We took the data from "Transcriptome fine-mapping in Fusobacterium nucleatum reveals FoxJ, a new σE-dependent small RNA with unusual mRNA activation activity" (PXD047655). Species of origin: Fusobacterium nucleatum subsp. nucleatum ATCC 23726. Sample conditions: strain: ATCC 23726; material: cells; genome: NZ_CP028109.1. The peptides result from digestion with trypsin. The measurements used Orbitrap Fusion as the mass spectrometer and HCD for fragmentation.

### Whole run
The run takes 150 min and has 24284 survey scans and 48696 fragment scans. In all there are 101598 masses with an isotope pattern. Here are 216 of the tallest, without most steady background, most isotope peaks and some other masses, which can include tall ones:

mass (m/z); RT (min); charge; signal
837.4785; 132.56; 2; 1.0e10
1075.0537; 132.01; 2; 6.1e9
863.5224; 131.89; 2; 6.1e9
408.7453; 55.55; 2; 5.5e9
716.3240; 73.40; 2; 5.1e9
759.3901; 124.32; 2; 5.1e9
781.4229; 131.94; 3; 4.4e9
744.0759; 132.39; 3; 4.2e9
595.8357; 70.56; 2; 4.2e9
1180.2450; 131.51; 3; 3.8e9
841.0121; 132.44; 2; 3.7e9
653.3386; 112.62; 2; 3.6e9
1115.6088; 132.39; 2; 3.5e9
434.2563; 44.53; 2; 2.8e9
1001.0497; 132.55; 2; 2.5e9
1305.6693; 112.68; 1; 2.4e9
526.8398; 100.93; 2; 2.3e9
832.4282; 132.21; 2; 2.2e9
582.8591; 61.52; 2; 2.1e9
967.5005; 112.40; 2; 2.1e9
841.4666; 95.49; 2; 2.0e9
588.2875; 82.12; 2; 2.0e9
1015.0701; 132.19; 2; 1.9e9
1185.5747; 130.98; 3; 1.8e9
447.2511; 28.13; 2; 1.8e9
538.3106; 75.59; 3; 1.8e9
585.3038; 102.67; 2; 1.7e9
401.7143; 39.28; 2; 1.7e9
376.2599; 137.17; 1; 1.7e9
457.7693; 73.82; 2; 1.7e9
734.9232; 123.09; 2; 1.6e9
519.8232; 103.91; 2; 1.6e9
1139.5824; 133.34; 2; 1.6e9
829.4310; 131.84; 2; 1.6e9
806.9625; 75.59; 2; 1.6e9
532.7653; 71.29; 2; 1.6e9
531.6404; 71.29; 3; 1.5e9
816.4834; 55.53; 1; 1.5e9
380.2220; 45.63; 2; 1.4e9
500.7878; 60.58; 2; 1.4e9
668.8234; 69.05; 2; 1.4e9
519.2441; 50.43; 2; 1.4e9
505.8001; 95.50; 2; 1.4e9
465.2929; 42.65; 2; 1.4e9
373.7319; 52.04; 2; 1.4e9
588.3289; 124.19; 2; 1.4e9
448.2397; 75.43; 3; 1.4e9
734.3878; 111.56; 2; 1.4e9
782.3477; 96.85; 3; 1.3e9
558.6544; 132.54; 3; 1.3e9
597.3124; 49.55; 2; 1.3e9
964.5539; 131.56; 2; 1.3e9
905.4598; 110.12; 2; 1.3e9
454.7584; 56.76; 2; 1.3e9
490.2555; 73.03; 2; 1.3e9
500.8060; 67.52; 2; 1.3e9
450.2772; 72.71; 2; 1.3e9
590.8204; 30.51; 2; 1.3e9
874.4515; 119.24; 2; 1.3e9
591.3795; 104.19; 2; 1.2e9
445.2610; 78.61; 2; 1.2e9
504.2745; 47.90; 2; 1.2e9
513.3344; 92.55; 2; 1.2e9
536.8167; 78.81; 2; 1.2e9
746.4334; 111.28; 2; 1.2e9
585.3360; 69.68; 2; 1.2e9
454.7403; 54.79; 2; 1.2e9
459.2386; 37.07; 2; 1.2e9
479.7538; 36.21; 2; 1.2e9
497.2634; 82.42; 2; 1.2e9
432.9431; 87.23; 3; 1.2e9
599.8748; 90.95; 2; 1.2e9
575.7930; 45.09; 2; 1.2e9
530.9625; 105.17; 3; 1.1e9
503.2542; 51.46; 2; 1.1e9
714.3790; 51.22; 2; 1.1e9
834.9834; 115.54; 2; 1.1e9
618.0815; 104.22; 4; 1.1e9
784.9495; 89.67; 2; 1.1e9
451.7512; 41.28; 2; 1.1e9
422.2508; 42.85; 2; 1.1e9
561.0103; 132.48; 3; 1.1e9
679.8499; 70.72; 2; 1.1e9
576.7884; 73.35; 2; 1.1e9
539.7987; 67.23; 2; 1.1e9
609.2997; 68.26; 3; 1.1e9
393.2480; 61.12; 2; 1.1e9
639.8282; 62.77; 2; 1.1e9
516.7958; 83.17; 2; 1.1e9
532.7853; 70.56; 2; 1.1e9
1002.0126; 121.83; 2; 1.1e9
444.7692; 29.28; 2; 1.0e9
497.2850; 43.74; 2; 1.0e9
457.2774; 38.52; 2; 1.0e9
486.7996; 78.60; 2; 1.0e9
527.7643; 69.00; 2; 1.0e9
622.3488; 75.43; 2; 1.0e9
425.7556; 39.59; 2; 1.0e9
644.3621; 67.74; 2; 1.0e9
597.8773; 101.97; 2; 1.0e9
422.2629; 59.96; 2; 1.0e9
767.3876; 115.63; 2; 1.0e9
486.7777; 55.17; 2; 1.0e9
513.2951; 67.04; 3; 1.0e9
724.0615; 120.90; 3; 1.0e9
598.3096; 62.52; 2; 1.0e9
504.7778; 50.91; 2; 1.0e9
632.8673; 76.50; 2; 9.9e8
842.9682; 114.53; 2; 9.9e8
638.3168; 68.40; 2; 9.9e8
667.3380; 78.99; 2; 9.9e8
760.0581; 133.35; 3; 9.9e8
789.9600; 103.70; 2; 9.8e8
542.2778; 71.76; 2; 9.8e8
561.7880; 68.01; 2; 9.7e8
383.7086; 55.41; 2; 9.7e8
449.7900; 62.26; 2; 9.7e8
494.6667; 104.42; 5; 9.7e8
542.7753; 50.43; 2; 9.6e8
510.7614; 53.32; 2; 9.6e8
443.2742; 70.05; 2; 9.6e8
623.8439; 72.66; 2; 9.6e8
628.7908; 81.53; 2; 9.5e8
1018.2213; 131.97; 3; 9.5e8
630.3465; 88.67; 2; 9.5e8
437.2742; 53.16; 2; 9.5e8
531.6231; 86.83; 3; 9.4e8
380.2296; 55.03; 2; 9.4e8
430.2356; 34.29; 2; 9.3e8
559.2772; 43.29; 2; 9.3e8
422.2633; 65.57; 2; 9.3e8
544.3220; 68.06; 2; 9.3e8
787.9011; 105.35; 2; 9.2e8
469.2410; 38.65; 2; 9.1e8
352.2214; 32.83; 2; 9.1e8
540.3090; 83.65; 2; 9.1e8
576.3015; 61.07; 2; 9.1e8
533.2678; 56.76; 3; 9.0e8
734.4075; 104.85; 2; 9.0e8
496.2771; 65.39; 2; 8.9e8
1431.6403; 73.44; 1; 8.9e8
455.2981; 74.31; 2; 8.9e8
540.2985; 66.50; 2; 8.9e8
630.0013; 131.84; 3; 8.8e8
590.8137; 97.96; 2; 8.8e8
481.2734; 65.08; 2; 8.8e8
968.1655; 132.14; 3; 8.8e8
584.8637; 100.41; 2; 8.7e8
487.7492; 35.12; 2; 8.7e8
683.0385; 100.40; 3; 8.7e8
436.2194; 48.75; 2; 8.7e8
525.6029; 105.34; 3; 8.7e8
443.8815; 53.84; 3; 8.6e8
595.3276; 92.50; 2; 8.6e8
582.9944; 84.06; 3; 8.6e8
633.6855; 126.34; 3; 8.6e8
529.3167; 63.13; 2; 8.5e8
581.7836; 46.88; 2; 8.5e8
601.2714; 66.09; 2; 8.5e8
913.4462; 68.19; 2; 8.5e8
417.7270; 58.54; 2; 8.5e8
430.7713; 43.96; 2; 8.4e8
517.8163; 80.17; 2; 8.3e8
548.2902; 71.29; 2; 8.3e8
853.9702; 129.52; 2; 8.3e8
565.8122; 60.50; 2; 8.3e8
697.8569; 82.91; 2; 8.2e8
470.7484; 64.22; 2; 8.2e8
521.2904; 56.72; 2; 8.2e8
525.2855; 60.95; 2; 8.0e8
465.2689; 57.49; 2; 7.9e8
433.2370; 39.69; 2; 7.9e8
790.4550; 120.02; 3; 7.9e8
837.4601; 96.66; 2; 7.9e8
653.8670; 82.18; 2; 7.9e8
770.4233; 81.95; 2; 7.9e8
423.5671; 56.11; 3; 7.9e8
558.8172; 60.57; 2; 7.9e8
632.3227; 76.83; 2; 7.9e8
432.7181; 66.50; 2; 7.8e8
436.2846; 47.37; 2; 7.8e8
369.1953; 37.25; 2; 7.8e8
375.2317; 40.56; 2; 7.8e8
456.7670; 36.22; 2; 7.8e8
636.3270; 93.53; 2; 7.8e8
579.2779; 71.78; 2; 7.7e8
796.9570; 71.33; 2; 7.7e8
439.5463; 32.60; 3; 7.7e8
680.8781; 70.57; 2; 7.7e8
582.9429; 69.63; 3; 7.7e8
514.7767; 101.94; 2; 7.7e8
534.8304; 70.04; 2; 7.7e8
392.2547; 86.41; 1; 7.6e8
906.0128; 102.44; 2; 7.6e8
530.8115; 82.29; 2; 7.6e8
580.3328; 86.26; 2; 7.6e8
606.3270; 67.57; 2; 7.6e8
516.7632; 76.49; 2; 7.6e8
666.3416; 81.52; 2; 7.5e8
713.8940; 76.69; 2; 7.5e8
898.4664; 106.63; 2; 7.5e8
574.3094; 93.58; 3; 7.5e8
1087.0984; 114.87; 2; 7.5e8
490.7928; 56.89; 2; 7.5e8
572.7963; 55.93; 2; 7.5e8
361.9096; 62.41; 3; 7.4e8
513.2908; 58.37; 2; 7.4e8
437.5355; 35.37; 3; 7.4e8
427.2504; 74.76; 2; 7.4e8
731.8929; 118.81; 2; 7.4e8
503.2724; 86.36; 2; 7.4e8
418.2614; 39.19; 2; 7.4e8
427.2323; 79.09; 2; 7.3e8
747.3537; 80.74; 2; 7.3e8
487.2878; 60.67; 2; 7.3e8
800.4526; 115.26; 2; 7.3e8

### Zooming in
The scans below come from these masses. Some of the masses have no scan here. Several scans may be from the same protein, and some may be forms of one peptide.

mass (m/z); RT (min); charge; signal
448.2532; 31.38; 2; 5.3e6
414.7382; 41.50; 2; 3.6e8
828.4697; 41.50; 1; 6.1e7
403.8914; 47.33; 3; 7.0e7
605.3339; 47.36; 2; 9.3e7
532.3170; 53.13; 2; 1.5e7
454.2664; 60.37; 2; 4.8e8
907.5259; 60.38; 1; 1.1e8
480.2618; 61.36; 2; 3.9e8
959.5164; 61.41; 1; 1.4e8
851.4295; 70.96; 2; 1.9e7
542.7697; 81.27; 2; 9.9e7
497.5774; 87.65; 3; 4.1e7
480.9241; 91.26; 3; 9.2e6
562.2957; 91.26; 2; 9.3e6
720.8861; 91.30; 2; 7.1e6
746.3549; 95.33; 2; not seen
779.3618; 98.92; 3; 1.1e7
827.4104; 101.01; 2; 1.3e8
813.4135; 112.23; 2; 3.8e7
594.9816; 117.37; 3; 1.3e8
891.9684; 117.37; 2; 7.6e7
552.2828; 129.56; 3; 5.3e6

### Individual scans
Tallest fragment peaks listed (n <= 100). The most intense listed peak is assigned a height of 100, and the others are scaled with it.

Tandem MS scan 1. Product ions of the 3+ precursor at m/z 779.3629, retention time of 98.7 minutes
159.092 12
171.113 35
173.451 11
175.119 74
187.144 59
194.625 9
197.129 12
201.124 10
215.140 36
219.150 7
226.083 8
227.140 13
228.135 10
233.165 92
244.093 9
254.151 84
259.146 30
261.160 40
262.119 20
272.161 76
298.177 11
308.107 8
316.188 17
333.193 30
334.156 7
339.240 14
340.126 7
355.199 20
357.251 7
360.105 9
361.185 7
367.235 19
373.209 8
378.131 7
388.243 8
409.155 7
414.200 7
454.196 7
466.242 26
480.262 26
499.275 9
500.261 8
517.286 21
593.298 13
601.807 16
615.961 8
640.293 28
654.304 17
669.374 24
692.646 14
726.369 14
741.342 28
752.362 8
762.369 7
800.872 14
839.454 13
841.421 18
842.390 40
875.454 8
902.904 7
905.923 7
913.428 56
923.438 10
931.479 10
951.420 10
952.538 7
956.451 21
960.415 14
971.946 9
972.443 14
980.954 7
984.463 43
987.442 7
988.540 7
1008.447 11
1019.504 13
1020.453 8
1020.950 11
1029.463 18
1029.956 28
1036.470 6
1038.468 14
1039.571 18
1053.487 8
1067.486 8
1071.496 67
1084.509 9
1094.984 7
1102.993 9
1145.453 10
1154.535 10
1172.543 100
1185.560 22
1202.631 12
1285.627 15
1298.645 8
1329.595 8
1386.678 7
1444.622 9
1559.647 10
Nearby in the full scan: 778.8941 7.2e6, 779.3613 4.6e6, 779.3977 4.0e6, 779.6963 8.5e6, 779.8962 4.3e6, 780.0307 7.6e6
Explained peaks: y1 175.119 | y3 388.243 | y3(2+) 194.625 | y4 517.286 | y4(2+) 259.146 | y7 931.479 | y7(2+) 466.242 | y9(2+) 601.807 | y11(2+) 752.362 | y14(2+) 923.438 | y15(2+) 980.954 | y15(3+) 654.304 | y16(2+) 1038.468 | y16(3+) 692.646 | b2 261.160 | y4-H2O 499.275 | y4-NH3 500.261 | y9-NH3(2+) 593.298 | y12-NH3(2+) 800.872 | y15-H2O(2+) 971.946 | y15-NH3(2+) 972.443 | y16-NH3(2+) 1029.956 | y17-H2O(2+) 1102.993 | a2 233.165 | int N[+0.9840]DE 360.105 | int FN[+0.9840]D 378.131 | W immonium 159.092
Peptide matches:
#1 LFN[+0.9840]DEVNWDRDWLDEGRR (0.40)
Protein: Metallo-beta-lactamase domain protein (HMPREF0397_1186, D5RDA1), if the peptide is right

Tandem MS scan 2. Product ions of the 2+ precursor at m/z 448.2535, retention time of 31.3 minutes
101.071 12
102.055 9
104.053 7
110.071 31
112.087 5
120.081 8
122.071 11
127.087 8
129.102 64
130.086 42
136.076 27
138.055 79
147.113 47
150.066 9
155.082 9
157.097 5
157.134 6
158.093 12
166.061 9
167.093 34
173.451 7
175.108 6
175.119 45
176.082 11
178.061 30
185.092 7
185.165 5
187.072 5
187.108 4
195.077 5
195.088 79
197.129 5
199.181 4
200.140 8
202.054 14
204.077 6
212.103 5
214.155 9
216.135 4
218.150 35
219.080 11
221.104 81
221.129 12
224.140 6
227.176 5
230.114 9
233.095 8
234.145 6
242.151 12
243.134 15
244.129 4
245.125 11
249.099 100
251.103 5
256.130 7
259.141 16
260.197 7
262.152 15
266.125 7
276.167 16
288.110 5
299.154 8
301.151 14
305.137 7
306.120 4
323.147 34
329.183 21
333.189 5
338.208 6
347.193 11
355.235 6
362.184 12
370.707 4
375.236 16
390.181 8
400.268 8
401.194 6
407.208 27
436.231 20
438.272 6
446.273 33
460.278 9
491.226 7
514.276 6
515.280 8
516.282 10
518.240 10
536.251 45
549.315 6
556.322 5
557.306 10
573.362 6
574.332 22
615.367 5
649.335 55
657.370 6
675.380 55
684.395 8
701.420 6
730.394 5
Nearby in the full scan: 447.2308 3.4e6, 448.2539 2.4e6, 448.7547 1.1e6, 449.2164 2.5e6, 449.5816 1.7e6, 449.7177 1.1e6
Explained peaks: y1 147.113 | y2 218.150 | y3 347.193 | y4 460.278 | y5 573.362 | y6 701.420 | b2 195.088 | b3 323.147 | b4 436.231 | b5 549.315 | y1-H2O 129.102 | y1-NH3 130.086 | y2-H2O 200.140 | y3-H2O 329.183 | y6-NH3 684.395 | b3-H2O 305.137 | b3-NH3 306.120 | a2 167.093 | int QLI 355.235 | Q immonium 101.071 | E immonium 102.055 | H immonium 110.071
Peptide matches:
#1 GHQLIEAK (0.99)
Protein: Metallo-beta-lactamase domain protein (HMPREF0397_1186, D5RDA1)

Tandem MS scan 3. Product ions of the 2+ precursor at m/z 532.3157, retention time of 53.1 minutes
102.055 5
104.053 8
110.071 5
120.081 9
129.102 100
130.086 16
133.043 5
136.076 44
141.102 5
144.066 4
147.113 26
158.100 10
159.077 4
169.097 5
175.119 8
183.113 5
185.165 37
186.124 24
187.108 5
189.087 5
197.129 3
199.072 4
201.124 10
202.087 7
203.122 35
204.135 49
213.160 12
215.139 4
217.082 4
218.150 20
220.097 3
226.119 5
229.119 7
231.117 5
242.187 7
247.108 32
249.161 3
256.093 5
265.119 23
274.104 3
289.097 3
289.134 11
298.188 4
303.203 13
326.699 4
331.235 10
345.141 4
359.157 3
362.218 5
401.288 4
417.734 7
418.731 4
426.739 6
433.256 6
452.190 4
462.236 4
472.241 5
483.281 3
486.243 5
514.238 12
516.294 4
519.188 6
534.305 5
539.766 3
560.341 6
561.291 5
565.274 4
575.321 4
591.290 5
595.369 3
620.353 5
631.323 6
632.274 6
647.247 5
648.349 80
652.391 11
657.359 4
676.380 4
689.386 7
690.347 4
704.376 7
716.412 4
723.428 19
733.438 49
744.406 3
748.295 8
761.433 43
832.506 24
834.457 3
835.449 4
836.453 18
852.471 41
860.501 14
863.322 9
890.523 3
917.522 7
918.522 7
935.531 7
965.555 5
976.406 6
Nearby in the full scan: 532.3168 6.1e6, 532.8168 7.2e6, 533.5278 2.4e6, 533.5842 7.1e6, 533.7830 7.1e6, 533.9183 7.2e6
Explained peaks: y1 147.113 | y2 204.135 | y3 303.203 | b3 433.256 | b4 534.305 | b5 648.349 | b6 761.433 | b7 860.501 | b8 917.522 | y1-H2O 129.102 | y1-NH3 130.086 | y2-H2O 186.124 | y2-NH3 187.108 | b4-H2O 516.294 | b5-NH3 631.323 | b6-NH3 744.406 | a5 620.353 | a6 733.438 | a7 832.506 | Y immonium 136.076 | b8+i 918.522
Peptide matches:
#1 RYLTNIVGK (0.99)
Protein: Metallo-beta-lactamase domain protein (HMPREF0397_1186, D5RDA1)

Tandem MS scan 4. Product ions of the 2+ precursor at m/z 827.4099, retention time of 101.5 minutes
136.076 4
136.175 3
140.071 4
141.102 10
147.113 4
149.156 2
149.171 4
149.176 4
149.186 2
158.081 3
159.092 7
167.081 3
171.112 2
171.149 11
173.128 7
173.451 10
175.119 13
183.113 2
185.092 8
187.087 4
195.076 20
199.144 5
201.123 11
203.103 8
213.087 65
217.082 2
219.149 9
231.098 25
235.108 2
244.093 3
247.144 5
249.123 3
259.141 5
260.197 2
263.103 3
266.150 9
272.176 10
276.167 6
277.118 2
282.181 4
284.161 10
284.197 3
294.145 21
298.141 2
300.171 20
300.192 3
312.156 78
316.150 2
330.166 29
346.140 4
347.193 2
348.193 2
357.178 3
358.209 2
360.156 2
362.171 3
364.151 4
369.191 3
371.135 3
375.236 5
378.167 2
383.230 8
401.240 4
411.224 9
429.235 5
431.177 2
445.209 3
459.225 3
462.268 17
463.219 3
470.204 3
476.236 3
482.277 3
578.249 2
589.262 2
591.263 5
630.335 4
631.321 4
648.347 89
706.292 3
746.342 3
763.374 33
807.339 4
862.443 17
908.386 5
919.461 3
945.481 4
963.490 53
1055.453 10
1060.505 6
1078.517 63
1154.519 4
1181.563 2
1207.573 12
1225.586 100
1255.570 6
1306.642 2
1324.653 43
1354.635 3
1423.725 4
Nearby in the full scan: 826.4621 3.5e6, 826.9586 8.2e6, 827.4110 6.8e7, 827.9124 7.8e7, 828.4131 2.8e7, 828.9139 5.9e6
Explained peaks: y1 175.119 | y2 276.167 | y3 375.236 | y4 462.268 | y5 648.347 | y6 763.374 | y7 862.443 | y8 963.490 | y9 1078.517 | y10 1225.586 | y11 1324.653 | y12 1423.725 | b2 231.098 | b3 330.166 | b4 429.235 | y2-NH3 259.141 | y3-NH3 358.209 | y5-H2O 630.335 | y5-NH3 631.321 | y6-NH3 746.342 | y8-H2O 945.481 | y9-H2O 1060.505 | y10-H2O 1207.573 | y11-H2O 1306.642 | b2-H2O 213.087 | b3-H2O 312.156 | b4-H2O 411.224 | a2 203.103 | a4 401.240 | int VV-CO 171.149 | int TV-CO 173.128 | int TV-H2O 183.113 | int VV 199.144 | int TV 201.123 | int DT 217.082 | int VF-CO 219.149 | int FD-CO 235.108 | int VF 247.144 | int FD 263.103 | int TVV-H2O 282.181 | int DTV-H2O 298.141 | int TVV 300.192 | int DTV 316.150 | int FDT-H2O 346.140 | int VFD 362.171 | int FDT 364.151 | int DTVD 431.177 | int VFDT 463.219 | W immonium 159.092
Peptide matches:
#1 ETVVFDTVDWSVTR (0.99)
Protein: Metallo-beta-lactamase domain protein (HMPREF0397_1186, D5RDA1)

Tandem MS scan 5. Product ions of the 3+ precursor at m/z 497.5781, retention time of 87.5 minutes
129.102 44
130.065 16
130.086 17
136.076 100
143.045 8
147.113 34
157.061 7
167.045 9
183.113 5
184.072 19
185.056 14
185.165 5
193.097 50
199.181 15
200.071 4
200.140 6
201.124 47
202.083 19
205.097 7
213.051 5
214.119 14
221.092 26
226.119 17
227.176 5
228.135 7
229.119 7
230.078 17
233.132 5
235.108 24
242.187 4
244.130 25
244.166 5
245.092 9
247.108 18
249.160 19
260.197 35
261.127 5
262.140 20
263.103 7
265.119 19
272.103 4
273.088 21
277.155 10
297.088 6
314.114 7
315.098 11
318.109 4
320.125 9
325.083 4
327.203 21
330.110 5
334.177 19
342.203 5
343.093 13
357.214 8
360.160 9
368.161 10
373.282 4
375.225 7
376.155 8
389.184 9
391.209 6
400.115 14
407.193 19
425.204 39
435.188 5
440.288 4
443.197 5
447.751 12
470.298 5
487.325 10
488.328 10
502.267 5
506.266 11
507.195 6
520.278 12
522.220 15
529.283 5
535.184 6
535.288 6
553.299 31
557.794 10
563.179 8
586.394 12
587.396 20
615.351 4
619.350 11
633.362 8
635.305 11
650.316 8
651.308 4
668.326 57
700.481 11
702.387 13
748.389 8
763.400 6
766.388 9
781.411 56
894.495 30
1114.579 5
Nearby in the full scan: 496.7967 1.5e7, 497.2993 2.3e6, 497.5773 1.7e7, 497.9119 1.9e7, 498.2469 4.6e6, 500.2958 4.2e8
Explained peaks: y1 147.113 | y2 262.140 | y3 425.204 | y4 553.299 | y4(2+) 277.155 | y5 668.326 | y6 781.411 | y6(2+) 391.209 | y7 894.495 | y7(2+) 447.751 | y8(2+) 529.283 | y9 1114.579 | y9(2+) 557.794 | b2 230.078 | y1-H2O 129.102 | y1-NH3 130.086 | y2-H2O 244.130 | y3-H2O 407.193 | y4-H2O 535.288 | y5-H2O 650.316 | y6-H2O 763.400 | y8-H2O(2+) 520.278 | b2-NH3 213.051 | a2 202.083 | int DFG 320.125 | int GYL 334.177 | int LID 342.203 | int IDK 357.214 | int FGY 368.161 | int LIDK 470.298 | int DKYD 522.220 | Y immonium 136.076
Peptide matches:
#1 NDFGYLIDKYDK (0.50)
#2 NDFGYIIDKYDK (0.50)
The I/L forms fit the peaks equally well.
Protein: Metallo-beta-lactamase domain protein (HMPREF0397_1186, D5RDA1)

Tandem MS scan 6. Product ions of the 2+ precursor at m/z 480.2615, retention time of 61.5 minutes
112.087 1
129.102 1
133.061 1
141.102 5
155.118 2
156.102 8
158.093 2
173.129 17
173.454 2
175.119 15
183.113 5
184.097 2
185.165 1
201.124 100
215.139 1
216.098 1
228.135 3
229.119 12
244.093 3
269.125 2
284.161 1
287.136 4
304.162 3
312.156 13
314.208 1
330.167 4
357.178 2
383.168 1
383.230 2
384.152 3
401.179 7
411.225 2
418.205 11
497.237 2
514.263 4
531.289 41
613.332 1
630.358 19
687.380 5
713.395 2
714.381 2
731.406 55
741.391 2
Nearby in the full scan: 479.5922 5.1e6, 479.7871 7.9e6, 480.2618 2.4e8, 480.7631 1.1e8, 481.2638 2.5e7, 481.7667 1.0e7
Explained peaks: y1 175.119 | y2 304.162 | y3 418.205 | y4 531.289 | y5 630.358 | y6 731.406 | b2 229.119 | b3 330.167 | y1-NH3 158.093 | y2-NH3 287.136 | y3-NH3 401.179 | y4-NH3 514.263 | y5-NH3 613.332 | y6-H2O 713.395 | y6-NH3 714.381 | b3-H2O 312.156 | b4-H2O 411.225 | a2 201.124 | int IT 215.139 | int NE-CO 216.098 | int LN 228.135 | int NE 244.093 | int ITV 314.208 | int LNE 357.178 | R-NH3 immonium 112.087
Peptide matches:
#1 DITVLNER (0.99)
Protein: Metallo-beta-lactamase domain protein (HMPREF0397_1186, D5RDA1)

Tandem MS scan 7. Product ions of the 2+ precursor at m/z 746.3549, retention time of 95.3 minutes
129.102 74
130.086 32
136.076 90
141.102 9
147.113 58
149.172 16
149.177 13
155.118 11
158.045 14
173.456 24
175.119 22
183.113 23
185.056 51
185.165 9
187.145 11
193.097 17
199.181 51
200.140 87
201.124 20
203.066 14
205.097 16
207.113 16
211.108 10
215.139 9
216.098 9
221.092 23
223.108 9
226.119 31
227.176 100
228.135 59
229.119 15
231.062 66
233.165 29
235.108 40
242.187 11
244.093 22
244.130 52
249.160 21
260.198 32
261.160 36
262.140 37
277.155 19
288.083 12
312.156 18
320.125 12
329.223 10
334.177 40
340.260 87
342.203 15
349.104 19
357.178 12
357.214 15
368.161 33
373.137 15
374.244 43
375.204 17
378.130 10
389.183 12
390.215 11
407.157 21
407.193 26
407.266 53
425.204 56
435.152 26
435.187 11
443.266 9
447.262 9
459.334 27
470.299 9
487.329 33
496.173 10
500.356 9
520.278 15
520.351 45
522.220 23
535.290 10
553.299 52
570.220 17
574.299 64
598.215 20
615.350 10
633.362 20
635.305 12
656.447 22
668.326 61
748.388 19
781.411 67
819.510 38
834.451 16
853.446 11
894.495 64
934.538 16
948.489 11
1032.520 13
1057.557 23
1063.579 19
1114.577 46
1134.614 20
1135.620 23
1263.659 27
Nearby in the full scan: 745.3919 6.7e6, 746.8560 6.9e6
Explained peaks: y1 147.113 | y2 262.140 | y3 425.204 | y4 553.299 | y5 668.326 | y6 781.411 | y7 894.495 | y8 1057.557 | y9 1114.577 | b2 231.062 | b3 378.130 | b4 435.152 | b5 598.215 | y1-H2O 129.102 | y1-NH3 130.086 | y2-H2O 244.130 | y3-H2O 407.193 | y4-H2O 535.290 | y8-H2O(2+) 520.278 | a2 203.066 | a4 407.157 | a5 570.220 | int DFG 320.125 | int GYL 334.177 | int LID 342.203 | int IDK 357.214 | int FGY 368.161 | int GYLI 447.262 | int LIDK 470.299 | int DKYD 522.220 | Y immonium 136.076
Peptide matches:
#1 N[+0.9840]DFGYLIDKYDK (0.50)
#2 N[+0.9840]DFGYIIDKYDK (0.50)
The I/L forms fit the peaks equally well.
Protein: Metallo-beta-lactamase domain protein (HMPREF0397_1186, D5RDA1)

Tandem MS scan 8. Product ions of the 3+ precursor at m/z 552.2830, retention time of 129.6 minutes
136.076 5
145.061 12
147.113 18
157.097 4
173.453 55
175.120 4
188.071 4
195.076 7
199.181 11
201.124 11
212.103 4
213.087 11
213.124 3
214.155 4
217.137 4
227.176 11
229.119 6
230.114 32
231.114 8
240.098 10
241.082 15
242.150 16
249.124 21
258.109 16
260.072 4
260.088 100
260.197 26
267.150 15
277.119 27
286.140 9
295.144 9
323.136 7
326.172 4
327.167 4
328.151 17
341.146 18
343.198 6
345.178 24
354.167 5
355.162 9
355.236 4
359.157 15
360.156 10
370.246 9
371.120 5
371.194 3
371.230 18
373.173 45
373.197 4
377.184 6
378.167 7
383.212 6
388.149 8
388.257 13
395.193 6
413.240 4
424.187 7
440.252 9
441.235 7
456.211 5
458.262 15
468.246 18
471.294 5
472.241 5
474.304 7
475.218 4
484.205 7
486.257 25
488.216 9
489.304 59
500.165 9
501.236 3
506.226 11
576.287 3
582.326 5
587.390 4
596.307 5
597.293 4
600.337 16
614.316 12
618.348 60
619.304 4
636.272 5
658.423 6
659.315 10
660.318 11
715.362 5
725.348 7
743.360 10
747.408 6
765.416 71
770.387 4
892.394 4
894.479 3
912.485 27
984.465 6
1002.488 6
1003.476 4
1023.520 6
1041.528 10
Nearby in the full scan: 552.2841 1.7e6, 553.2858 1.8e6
Explained peaks: y1 147.113 | y2 260.197 | y3 388.257 | y4 489.304 | y5 618.348 | y6 765.416 | y6(2+) 383.212 | y7 912.485 | y8 1041.528 | b2 145.061 | b3 260.088 | b4 373.173 | b5 486.257 | b6 614.316 | b7 743.360 | y3-H2O 370.246 | y3-NH3 371.230 | y4-H2O 471.294 | y5-H2O 600.337 | y6-H2O 747.408 | y7-H2O 894.479 | y8-H2O 1023.520 | y9-H2O(2+) 576.287 | b4-H2O 355.162 | b5-H2O 468.246 | b6-H2O 596.307 | b6-NH3 597.293 | b7-H2O 725.348 | a4 345.178 | a5 458.262 | a7 715.362 | int LL-CO 199.181 | int DL-CO 201.124 | int TQ-H2O 212.103 | int LQ-CO 214.155 | int LL 227.176 | int DL 229.119 | int TQ 230.114 | int QE-H2O 240.098 | int LQ 242.150 | int EF-CO 249.124 | int QE 258.109 | int FF-CO 267.150 | int EF 277.119 | int GDL 286.140 | int FF 295.144 | int ETQ-H2O 341.146 | int TQI 343.198 | int LLQ 355.236 | int ETQ 359.157 | int FET-H2O 360.156 | int LQE 371.194 | int FET 378.167 | int EFF 424.187 | int ETQI 472.241 | int FETQ 506.226
Peptide matches:
#1 SGDLLQEFFETQIK (0.99)
Protein: Metallo-beta-lactamase domain protein (HMPREF0397_1186, D5RDA1)

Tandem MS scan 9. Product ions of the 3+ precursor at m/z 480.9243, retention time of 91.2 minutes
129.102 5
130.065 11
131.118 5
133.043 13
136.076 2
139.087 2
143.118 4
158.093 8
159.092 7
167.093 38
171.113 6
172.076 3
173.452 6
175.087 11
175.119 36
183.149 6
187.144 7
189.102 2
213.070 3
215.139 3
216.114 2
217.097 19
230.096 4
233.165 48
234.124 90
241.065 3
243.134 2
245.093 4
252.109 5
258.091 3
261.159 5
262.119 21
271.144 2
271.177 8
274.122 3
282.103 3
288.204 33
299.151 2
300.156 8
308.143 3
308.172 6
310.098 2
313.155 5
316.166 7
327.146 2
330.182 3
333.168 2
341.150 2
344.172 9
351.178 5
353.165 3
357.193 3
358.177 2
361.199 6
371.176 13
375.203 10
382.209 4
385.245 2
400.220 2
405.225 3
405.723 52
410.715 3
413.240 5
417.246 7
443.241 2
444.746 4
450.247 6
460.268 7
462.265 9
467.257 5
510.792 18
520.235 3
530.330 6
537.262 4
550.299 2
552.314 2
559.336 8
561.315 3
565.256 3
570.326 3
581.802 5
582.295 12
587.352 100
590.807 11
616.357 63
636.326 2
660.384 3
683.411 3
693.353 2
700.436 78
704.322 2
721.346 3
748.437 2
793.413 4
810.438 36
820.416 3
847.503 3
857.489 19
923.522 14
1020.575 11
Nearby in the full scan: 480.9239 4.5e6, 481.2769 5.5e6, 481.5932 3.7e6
Explained peaks: y1 175.119 | y2 361.199 | y3 460.268 | y4 559.336 | y5 616.357 | y6 810.438 | y6(2+) 405.723 | y7 923.522 | y7(2+) 462.265 | y8 1020.575 | y8(2+) 510.792 | y9(2+) 590.807 | b2 261.159 | y1-NH3 158.093 | y2-NH3 344.172 | y3-NH3 443.241 | y6-NH3 793.413 | y9-NH3(2+) 582.295 | a2 233.165 | int H[+57.0215]GV 351.178 | int IC[+57.0215]P 371.176 | int PLH[+57.0215] 405.225 | int H[+57.0215]GVV 450.247 | int PLH[+57.0215]GV 561.315 | int C[+57.0215]PLH[+57.0215] 565.256 | int PLH[+57.0215]GVV 660.384 | C(cam) immonium 133.043 | W immonium 159.092
Peptide matches:
#1 FIC[+57.0215]PLH[+57.0215]GVVWR (0.90)
Protein: Metallo-beta-lactamase domain protein (HMPREF0397_1186, D5RDA1)

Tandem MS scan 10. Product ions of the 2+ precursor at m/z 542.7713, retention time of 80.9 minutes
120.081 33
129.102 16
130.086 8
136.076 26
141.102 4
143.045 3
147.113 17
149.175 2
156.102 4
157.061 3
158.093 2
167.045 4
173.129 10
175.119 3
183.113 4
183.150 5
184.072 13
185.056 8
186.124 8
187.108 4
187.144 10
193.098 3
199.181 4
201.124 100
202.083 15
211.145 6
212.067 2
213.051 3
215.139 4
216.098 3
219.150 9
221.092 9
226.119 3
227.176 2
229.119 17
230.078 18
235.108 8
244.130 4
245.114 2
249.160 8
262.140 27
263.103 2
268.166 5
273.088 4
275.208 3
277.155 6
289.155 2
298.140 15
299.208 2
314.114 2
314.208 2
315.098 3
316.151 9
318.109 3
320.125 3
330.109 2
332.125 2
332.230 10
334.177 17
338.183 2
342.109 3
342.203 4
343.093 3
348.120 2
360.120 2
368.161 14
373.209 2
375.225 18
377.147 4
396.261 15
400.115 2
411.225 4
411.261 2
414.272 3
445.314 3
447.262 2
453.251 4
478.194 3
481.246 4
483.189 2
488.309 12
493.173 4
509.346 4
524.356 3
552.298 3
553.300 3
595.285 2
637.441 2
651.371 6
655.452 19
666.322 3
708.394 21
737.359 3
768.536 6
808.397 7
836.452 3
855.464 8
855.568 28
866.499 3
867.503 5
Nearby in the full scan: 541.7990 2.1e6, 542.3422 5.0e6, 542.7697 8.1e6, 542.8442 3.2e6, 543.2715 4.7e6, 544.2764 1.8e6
Explained peaks: y1 147.113 | y2 262.140 | y3 375.225 | y4 488.309 | y5 651.371 | y6 708.394 | y7 855.464 | b2 230.078 | b3 377.147 | y1-H2O 129.102 | y1-NH3 130.086 | y2-H2O 244.130 | y2-NH3 245.114 | b2-H2O 212.067 | b2-NH3 213.051 | b3-NH3 360.120 | a2 202.083 | int DFG 320.125 | int GYL 334.177 | int LID 342.203 | int FGY 368.161 | int GYLI 447.262 | int FGYL 481.246 | int DFGY 483.189 | F immonium 120.081 | Y immonium 136.076
Peptide matches:
#1 NDFGYLIDK (0.50)
#2 NDFGYIIDK (0.50)
The I/L forms fit the peaks equally well.
Protein: Metallo-beta-lactamase domain protein (HMPREF0397_1186, D5RDA1)
Probably mixed in: DISILPLGKK, 2+, precursor 542.34. Ions: b2 229.119 | y2 275.208 | b3 316.151 | y3 332.230 | y4 445.314 | y6 655.452 | y7 768.536 | y8 855.568

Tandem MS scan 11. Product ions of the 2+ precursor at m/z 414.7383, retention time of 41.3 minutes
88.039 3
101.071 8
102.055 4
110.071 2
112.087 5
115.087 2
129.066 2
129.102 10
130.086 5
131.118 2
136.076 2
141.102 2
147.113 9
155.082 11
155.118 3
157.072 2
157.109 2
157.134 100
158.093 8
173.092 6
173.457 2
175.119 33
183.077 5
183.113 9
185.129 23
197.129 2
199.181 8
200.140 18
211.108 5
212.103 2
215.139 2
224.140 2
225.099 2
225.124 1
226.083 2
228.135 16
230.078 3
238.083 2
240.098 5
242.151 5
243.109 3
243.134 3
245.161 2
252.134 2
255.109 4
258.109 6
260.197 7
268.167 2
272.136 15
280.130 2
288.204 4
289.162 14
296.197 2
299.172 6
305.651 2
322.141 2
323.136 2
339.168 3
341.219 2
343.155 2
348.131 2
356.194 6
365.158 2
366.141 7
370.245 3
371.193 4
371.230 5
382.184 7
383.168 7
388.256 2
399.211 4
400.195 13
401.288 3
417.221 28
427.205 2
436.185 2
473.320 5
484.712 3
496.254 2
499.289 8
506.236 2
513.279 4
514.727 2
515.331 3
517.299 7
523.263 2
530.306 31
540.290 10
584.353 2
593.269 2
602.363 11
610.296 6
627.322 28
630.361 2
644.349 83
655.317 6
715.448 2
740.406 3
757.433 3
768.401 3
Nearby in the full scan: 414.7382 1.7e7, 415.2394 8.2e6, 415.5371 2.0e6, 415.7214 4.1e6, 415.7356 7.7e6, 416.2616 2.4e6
Explained peaks: y1 175.119 | y2 289.162 | y3 417.221 | y4 530.306 | y5 644.349 | y6 757.433 | b2 185.129 | b3 299.172 | y1-H2O 157.109 | y1-NH3 158.093 | y2-NH3 272.136 | y3-H2O 399.211 | y3-NH3 400.195 | y4-NH3 513.279 | y5-NH3 627.322 | y6-NH3 740.406 | a2 157.134 | int LN-CO 200.140 | int LN 228.135 | int LQ 242.151 | int QN 243.109 | int LNL 341.219 | int NLQ 356.194 | Q immonium 101.071 | R-NH3 immonium 112.087
Peptide matches:
#1 ALNLQNR (0.98)
Protein: Metallo-beta-lactamase domain protein (HMPREF0397_1186, D5RDA1)

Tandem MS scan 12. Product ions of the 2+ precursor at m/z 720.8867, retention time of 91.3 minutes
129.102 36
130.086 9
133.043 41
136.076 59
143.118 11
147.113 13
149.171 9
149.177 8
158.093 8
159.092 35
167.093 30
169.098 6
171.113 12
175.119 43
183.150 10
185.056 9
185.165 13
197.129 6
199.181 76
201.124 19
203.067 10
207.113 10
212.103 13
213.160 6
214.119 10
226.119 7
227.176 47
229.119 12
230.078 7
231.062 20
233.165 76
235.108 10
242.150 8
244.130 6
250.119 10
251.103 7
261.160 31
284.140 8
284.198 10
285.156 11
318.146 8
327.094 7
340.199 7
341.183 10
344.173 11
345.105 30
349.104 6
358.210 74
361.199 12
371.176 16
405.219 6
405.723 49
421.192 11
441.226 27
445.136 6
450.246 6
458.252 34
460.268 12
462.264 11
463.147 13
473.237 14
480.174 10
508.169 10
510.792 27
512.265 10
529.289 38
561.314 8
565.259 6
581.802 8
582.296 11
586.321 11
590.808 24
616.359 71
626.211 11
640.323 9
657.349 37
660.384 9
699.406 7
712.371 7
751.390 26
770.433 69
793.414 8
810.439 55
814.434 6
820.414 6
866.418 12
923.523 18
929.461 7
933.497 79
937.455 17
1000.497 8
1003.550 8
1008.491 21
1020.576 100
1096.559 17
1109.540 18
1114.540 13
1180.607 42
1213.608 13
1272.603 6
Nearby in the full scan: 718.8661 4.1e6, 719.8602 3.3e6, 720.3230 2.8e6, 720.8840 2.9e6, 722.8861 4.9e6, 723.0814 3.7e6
The same neutral mass as scan 9, in a different charge state and at about the same time. Shared peaks include scan 9's y5, y6, y6(2+), y7, y7(2+), y8, y8(2+) and y9(2+).
Explained peaks: y1 175.119 | y2 361.199 | y3 460.268 | y5 616.359 | y6 810.439 | y6(2+) 405.723 | y7 923.523 | y7(2+) 462.264 | y8 1020.576 | y8(2+) 510.792 | y9 1180.607 | y9(2+) 590.808 | b2 261.160 | b3 421.192 | y1-NH3 158.093 | y2-NH3 344.173 | y6-NH3 793.414 | y8-NH3 1003.550 | y9-NH3(2+) 582.296 | a2 233.165 | p-NH3(2+) 712.371 | int IC[+57.0215]P 371.176 | int H[+57.0215]GVV 450.246 | int PLH[+57.0215]GV 561.314 | int C[+57.0215]PLH[+57.0215] 565.259 | int PLH[+57.0215]GVV 660.384 | C(cam) immonium 133.043 | W immonium 159.092
Peptide matches:
#1 FIC[+57.0215]PLH[+57.0215]GVVWR (0.75)
Protein: Metallo-beta-lactamase domain protein (HMPREF0397_1186, D5RDA1), if the peptide is right

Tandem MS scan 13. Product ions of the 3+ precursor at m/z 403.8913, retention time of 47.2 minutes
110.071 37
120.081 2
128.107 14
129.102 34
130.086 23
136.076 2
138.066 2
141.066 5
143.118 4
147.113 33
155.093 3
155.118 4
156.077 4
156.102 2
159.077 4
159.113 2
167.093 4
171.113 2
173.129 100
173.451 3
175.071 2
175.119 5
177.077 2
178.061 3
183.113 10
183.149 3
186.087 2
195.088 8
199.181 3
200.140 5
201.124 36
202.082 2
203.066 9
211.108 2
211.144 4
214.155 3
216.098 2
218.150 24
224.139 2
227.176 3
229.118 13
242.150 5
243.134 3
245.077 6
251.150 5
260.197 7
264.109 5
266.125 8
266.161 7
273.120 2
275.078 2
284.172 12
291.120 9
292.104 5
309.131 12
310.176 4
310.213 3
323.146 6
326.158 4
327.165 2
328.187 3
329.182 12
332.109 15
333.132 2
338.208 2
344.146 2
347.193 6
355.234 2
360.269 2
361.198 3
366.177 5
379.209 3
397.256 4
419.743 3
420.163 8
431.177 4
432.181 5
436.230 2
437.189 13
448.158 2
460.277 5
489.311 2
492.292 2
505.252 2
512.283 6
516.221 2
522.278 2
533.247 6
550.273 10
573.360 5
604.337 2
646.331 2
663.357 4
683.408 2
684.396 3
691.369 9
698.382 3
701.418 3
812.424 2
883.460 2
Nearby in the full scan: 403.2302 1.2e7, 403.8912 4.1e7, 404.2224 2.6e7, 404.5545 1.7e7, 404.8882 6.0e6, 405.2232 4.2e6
Relative to scan 2, the neutral mass is about 314.16 Da heavier. Recurring here: that scan's y1, y2, y3, y4, y5 and y6.
Explained peaks: y1 147.113 | y2 218.150 | y3 347.193 | y4 460.277 | y5 573.360 | y6 701.418 | y7(2+) 419.743 | b2 201.124 | y1-H2O 129.102 | y1-NH3 130.086 | y2-H2O 200.140 | y3-H2O 329.182 | y6-H2O 683.408 | y6-NH3 684.396 | b2-H2O 183.113 | a2 173.129 | int GH-CO 167.093 | int GH 195.088 | int LI-CO 199.181 | int QL-CO 214.155 | int LI 227.176 | int QL 242.150 | int IE 243.134 | int HQ 266.125 | int NGH 309.131 | int GHQ 323.146 | int QLI 355.234 | int HQL 379.209 | int GHQL 436.230 | int NGHQ 437.189 | int HQLI 492.292 | H immonium 110.071
Peptide matches:
#1 SINGHQLIEAK (0.99)
Protein: Metallo-beta-lactamase domain protein (HMPREF0397_1186, D5RDA1)

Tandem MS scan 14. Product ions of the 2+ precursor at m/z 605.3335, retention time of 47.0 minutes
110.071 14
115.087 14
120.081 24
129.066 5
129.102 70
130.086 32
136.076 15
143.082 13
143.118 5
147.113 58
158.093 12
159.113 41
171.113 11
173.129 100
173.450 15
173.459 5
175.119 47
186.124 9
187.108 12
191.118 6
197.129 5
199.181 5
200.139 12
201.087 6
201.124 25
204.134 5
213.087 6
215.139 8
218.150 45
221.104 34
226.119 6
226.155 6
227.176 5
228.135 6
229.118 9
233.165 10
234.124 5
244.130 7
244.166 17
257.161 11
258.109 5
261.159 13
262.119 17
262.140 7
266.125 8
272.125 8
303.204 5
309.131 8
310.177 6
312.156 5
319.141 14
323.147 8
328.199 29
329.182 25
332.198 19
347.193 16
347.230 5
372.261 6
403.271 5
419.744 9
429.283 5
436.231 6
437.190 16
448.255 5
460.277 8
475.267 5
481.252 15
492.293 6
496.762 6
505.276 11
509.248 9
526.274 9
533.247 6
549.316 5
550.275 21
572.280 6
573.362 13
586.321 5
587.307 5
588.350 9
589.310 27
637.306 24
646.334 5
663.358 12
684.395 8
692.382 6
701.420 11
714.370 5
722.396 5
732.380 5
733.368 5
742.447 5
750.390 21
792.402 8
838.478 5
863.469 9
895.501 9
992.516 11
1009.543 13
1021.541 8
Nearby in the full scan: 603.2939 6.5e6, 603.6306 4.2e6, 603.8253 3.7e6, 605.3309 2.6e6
The same neutral mass as scan 13, in a different charge state and at about the same time. Shared peaks include scan 13's b2, y1, y2, y3, y4, y5, y6 and y7(2+).
Explained peaks: y1 147.113 | y2 218.150 | y3 347.193 | y4 460.277 | y5 573.362 | y6 701.420 | y7 838.478 | y7(2+) 419.744 | y8 895.501 | y8(2+) 448.255 | y9 1009.543 | y9(2+) 505.276 | b2 201.124 | b5 509.248 | b6 637.306 | b7 750.390 | b8 863.469 | b9 992.516 | b9(2+) 496.762 | y1-H2O 129.102 | y1-NH3 130.086 | y2-H2O 200.139 | y3-H2O 329.182 | y6-NH3 684.395 | b7-H2O 732.380 | b7-NH3 733.368 | a2 173.129 | a5 481.252 | a7 722.396 | int NGH 309.131 | int GHQ 323.147 | int GHQL 436.231 | int NGHQ 437.190 | int HQLI 492.293 | H immonium 110.071
Peptide matches:
#1 SINGHQLIEAK (0.99)
Protein: Metallo-beta-lactamase domain protein (HMPREF0397_1186, D5RDA1)

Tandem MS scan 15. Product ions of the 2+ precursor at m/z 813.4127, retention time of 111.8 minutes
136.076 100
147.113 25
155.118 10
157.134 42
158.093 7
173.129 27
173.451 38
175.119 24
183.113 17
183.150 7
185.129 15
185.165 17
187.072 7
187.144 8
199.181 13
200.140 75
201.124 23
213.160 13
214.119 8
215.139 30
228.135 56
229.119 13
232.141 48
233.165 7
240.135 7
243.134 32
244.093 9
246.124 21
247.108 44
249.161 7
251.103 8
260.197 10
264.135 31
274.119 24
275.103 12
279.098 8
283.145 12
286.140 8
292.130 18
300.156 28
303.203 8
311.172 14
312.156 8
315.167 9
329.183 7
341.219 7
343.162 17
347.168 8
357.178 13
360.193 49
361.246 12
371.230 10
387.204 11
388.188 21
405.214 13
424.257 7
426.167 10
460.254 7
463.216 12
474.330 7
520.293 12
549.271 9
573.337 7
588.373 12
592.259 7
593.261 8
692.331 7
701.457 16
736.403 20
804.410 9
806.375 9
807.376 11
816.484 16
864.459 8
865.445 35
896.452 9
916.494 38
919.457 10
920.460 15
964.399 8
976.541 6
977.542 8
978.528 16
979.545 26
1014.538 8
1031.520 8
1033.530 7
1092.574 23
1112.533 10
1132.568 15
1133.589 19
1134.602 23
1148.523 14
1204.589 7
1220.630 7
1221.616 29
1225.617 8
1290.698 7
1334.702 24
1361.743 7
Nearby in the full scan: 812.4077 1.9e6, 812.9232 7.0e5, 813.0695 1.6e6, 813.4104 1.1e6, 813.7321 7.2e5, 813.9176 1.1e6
Explained peaks: y1 175.119 | y2 232.141 | y3 347.168 | y4 460.254 | y5 573.337 | y6 736.403 | y7 865.445 | y8 978.528 | y9 1092.574 | y10 1221.616 | y11 1334.702 | b2 292.130 | b3 405.214 | y1-NH3 158.093 | y6-NH3(2+) 360.193 | y10-NH3 1204.589 | b2-H2O 274.119 | b2-NH3 275.103 | b3-H2O 387.204 | b3-NH3 388.188 | a2 264.135 | p-H2O(2+) 804.410 | int LN[+0.9840]G 286.140 | int IEN 357.178 | Y immonium 136.076
Peptide matches:
#1 QYIENIEYLLN[+0.9840]GR (0.99)
Protein: Metallo-beta-lactamase domain protein (HMPREF0397_1186, D5RDA1)

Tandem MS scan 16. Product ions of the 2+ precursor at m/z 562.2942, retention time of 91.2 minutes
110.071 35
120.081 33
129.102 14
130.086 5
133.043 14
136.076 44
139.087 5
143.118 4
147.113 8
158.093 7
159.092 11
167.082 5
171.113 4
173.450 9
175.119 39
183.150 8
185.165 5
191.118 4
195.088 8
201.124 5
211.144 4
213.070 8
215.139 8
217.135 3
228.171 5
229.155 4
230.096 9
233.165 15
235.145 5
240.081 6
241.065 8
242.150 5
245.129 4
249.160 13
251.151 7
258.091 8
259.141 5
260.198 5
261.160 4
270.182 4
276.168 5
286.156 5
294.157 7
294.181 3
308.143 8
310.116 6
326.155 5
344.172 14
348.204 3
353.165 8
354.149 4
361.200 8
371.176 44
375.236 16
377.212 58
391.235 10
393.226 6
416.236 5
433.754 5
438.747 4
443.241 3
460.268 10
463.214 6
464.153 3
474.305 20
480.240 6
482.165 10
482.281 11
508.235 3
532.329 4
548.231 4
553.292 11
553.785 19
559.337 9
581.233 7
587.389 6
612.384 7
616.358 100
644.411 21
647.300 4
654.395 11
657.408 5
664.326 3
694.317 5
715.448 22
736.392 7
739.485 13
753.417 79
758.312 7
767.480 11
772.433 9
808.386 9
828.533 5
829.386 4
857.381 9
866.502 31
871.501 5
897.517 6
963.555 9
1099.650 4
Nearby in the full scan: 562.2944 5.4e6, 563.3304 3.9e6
Compared with scan 9, this peptide measures about 317.18 Da lighter. The two peak together, so the shorter may have broken off the longer in the ion source. Recurring here: that scan's y1, y2, y3, y4 and y5.
Explained peaks: y1 175.119 | y2 361.200 | y3 460.268 | y4 559.337 | y5 616.358 | y6 753.417 | y6(2+) 377.212 | y7 866.502 | y7(2+) 433.754 | y8 963.555 | y8(2+) 482.281 | b2 258.091 | b3 371.176 | b4 508.235 | b6 664.326 | y1-NH3 158.093 | y2-NH3 344.172 | y3-NH3 443.241 | y6-NH3 736.392 | b2-H2O 240.081 | b3-H2O 353.165 | a1 133.043 | a2 230.096 | a4 480.240 | p-H2O(2+) 553.292 | p-NH3(2+) 553.785 | int PL-CO 183.150 | int HG 195.088 | int PL 211.144 | int LH 251.151 | int VW 286.156 | int HGV 294.157 | int PLH 348.204 | int HGVV 393.226 | H immonium 110.071 | W immonium 159.092
Peptide matches:
#1 C[+57.0215]PLHGVVWR (0.99)
Protein: Metallo-beta-lactamase domain protein (HMPREF0397_1186, D5RDA1)

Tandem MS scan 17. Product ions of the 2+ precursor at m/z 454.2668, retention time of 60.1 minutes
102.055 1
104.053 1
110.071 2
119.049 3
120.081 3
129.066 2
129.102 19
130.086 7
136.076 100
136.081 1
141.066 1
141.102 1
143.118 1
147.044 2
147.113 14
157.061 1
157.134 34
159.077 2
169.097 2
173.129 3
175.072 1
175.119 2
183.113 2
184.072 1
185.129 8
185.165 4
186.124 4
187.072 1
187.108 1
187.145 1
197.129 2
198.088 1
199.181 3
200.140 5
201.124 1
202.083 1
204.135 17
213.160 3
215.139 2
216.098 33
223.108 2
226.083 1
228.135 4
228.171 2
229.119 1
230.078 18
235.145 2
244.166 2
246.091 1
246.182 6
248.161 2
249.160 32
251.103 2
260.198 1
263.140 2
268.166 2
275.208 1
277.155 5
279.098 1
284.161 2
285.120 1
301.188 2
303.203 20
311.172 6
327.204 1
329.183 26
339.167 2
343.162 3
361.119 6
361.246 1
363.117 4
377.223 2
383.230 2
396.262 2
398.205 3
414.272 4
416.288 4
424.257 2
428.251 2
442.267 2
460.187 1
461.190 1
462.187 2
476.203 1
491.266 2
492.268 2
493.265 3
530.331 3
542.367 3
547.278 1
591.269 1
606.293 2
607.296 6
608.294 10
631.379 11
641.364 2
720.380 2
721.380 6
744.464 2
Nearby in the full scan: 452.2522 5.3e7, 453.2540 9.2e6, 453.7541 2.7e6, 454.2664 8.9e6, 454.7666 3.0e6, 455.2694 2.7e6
Relative to scan 3, the neutral mass is about 156.10 Da lighter. Shared peaks include scan 3's y1, y2 and y3. Shifted by that mass: that scan's b3 to 277.155 (b2 here).
Explained peaks: y1 147.113 | y2 204.135 | y3 303.203 | y4 416.288 | y5 530.331 | y6 631.379 | y7 744.464 | b2 277.155 | y1-H2O 129.102 | y1-NH3 130.086 | y2-H2O 186.124 | y2-NH3 187.108 | a2 249.160 | int IV-CO 185.165 | int LT-CO 187.145 | int LT-H2O 197.129 | int TN-H2O 198.088 | int NI-CO 200.140 | int IV 213.160 | int LT 215.139 | int TN 216.098 | int NI 228.135 | int LTN-H2O 311.172 | int NIV 327.204 | int LTN 329.183 | int TNIV 428.251 | int LTNI 442.267 | Y immonium 136.076
Peptide matches:
#1 YLTNIVGK (0.99)
Protein: Metallo-beta-lactamase domain protein (HMPREF0397_1186, D5RDA1)

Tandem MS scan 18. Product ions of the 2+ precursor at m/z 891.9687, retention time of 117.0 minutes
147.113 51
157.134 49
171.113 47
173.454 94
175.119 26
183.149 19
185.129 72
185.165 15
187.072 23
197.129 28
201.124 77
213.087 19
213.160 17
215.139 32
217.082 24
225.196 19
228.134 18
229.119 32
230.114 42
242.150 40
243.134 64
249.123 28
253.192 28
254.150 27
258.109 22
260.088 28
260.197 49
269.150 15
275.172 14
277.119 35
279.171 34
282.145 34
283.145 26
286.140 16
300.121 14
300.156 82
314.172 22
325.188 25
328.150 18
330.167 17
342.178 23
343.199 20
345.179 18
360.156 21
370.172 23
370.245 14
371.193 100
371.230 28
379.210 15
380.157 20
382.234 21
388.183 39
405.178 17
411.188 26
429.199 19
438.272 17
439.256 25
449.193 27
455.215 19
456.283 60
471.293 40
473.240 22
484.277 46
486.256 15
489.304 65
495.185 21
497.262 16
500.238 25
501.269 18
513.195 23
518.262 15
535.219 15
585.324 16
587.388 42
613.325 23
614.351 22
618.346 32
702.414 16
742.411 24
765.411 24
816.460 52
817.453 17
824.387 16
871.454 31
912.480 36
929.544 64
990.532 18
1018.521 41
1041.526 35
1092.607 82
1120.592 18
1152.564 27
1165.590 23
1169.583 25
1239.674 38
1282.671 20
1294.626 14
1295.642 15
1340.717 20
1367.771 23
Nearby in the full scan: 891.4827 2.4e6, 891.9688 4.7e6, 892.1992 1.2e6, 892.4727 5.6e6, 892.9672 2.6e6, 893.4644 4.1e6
Against scan 8, the neutral mass is about 128.10 Da heavier. Recurring here: scan 8's y1, y2, y4, y5, y6, y7 and y8. Moved by the same mass: that scan's b3 to 388.183 (b4 here), b4 to 501.269 (b5 here), b5 to 614.351 (b6 here), b6 to 742.411 (b7 here), b7 to 871.454 (b8 here).
Explained peaks: y1 147.113 | y2 260.197 | y4 489.304 | y5 618.346 | y6 765.411 | y7 912.480 | y8 1041.526 | y9 1169.583 | y10 1282.671 | b4 388.183 | b5 501.269 | b6 614.351 | b7 742.411 | b8 871.454 | b9 1018.521 | b10 1165.590 | b11 1294.626 | y3-H2O 370.245 | y3-NH3 371.230 | y4-H2O 471.293 | y9-NH3 1152.564 | b4-H2O 370.172 | a9 990.532 | int SGD 260.088 | int GDL 286.140 | int TQI-H2O 325.188 | int TQI 343.199 | int LQE 371.193 | int QEF 405.178 | int LLQE 484.277 | int LQEF 518.262
Peptide matches:
#1 KSGDLLQEFFETQIK (0.99)
Protein: Metallo-beta-lactamase domain protein (HMPREF0397_1186, D5RDA1)
Probably mixed in: DLTDTFYLNDSIVLR, 2+, precursor 892.95. Ions: y1 175.119 | b2 229.119 | b3 330.167 | y5 587.388 | y6 702.414 | y7 816.460 | y8 929.544 | y9 1092.607 | y10 1239.674 | y11 1340.717

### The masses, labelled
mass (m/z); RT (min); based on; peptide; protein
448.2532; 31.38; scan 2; GHQLIEAK; Metallo-beta-lactamase domain protein (D5RDA1)
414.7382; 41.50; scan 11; ALNLQNR; Metallo-beta-lactamase domain protein (D5RDA1)
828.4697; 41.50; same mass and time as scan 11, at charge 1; ALNLQNR; Metallo-beta-lactamase domain protein (D5RDA1)
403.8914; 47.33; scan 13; SINGHQLIEAK; Metallo-beta-lactamase domain protein (D5RDA1)
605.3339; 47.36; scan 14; SINGHQLIEAK; Metallo-beta-lactamase domain protein (D5RDA1)
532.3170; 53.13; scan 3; RYLTNIVGK; Metallo-beta-lactamase domain protein (D5RDA1)
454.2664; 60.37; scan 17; YLTNIVGK; Metallo-beta-lactamase domain protein (D5RDA1)
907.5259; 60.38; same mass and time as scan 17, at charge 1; YLTNIVGK; Metallo-beta-lactamase domain protein (D5RDA1)
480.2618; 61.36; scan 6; DITVLNER; Metallo-beta-lactamase domain protein (D5RDA1)
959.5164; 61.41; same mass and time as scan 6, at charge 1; DITVLNER; Metallo-beta-lactamase domain protein (D5RDA1)
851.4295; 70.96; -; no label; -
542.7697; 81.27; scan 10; NDFGYLIDK (I or L uncertain); Metallo-beta-lactamase domain protein (D5RDA1)
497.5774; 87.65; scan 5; NDFGYLIDKYDK (I or L uncertain); Metallo-beta-lactamase domain protein (D5RDA1)
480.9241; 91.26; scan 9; FIC[+57.0215]PLH[+57.0215]GVVWR; Metallo-beta-lactamase domain protein (D5RDA1)
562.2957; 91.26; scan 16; C[+57.0215]PLHGVVWR; Metallo-beta-lactamase domain protein (D5RDA1)
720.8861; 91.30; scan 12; FIC[+57.0215]PLH[+57.0215]GVVWR (uncertain); Metallo-beta-lactamase domain protein (D5RDA1), if the peptide is right
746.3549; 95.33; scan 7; N[+0.9840]DFGYLIDKYDK (I or L uncertain); Metallo-beta-lactamase domain protein (D5RDA1)
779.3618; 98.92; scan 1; LFN[+0.9840]DEVNWDRDWLDEGRR (only a guess); Metallo-beta-lactamase domain protein (D5RDA1), if the peptide is right
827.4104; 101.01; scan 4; ETVVFDTVDWSVTR; Metallo-beta-lactamase domain protein (D5RDA1)
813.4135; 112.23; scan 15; QYIENIEYLLN[+0.9840]GR; Metallo-beta-lactamase domain protein (D5RDA1)
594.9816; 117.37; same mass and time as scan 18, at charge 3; KSGDLLQEFFETQIK; Metallo-beta-lactamase domain protein (D5RDA1)
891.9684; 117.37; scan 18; KSGDLLQEFFETQIK; Metallo-beta-lactamase domain protein (D5RDA1)
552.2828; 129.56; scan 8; SGDLLQEFFETQIK; Metallo-beta-lactamase domain protein (D5RDA1)

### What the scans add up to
- Scans 2, 3, 4, 5, 6, 7, 8, 9, 10, 11, 13, 14, 15, 16, 17 and 18: 14 peptides of Metallo-beta-lactamase domain protein (HMPREF0397_1186, D5RDA1). These scans cover residues 45-71, 118-128, 197-205, 226-248, 336-342 and 355-377 of its 405 residues. Scans 1 and 12 may belong here too.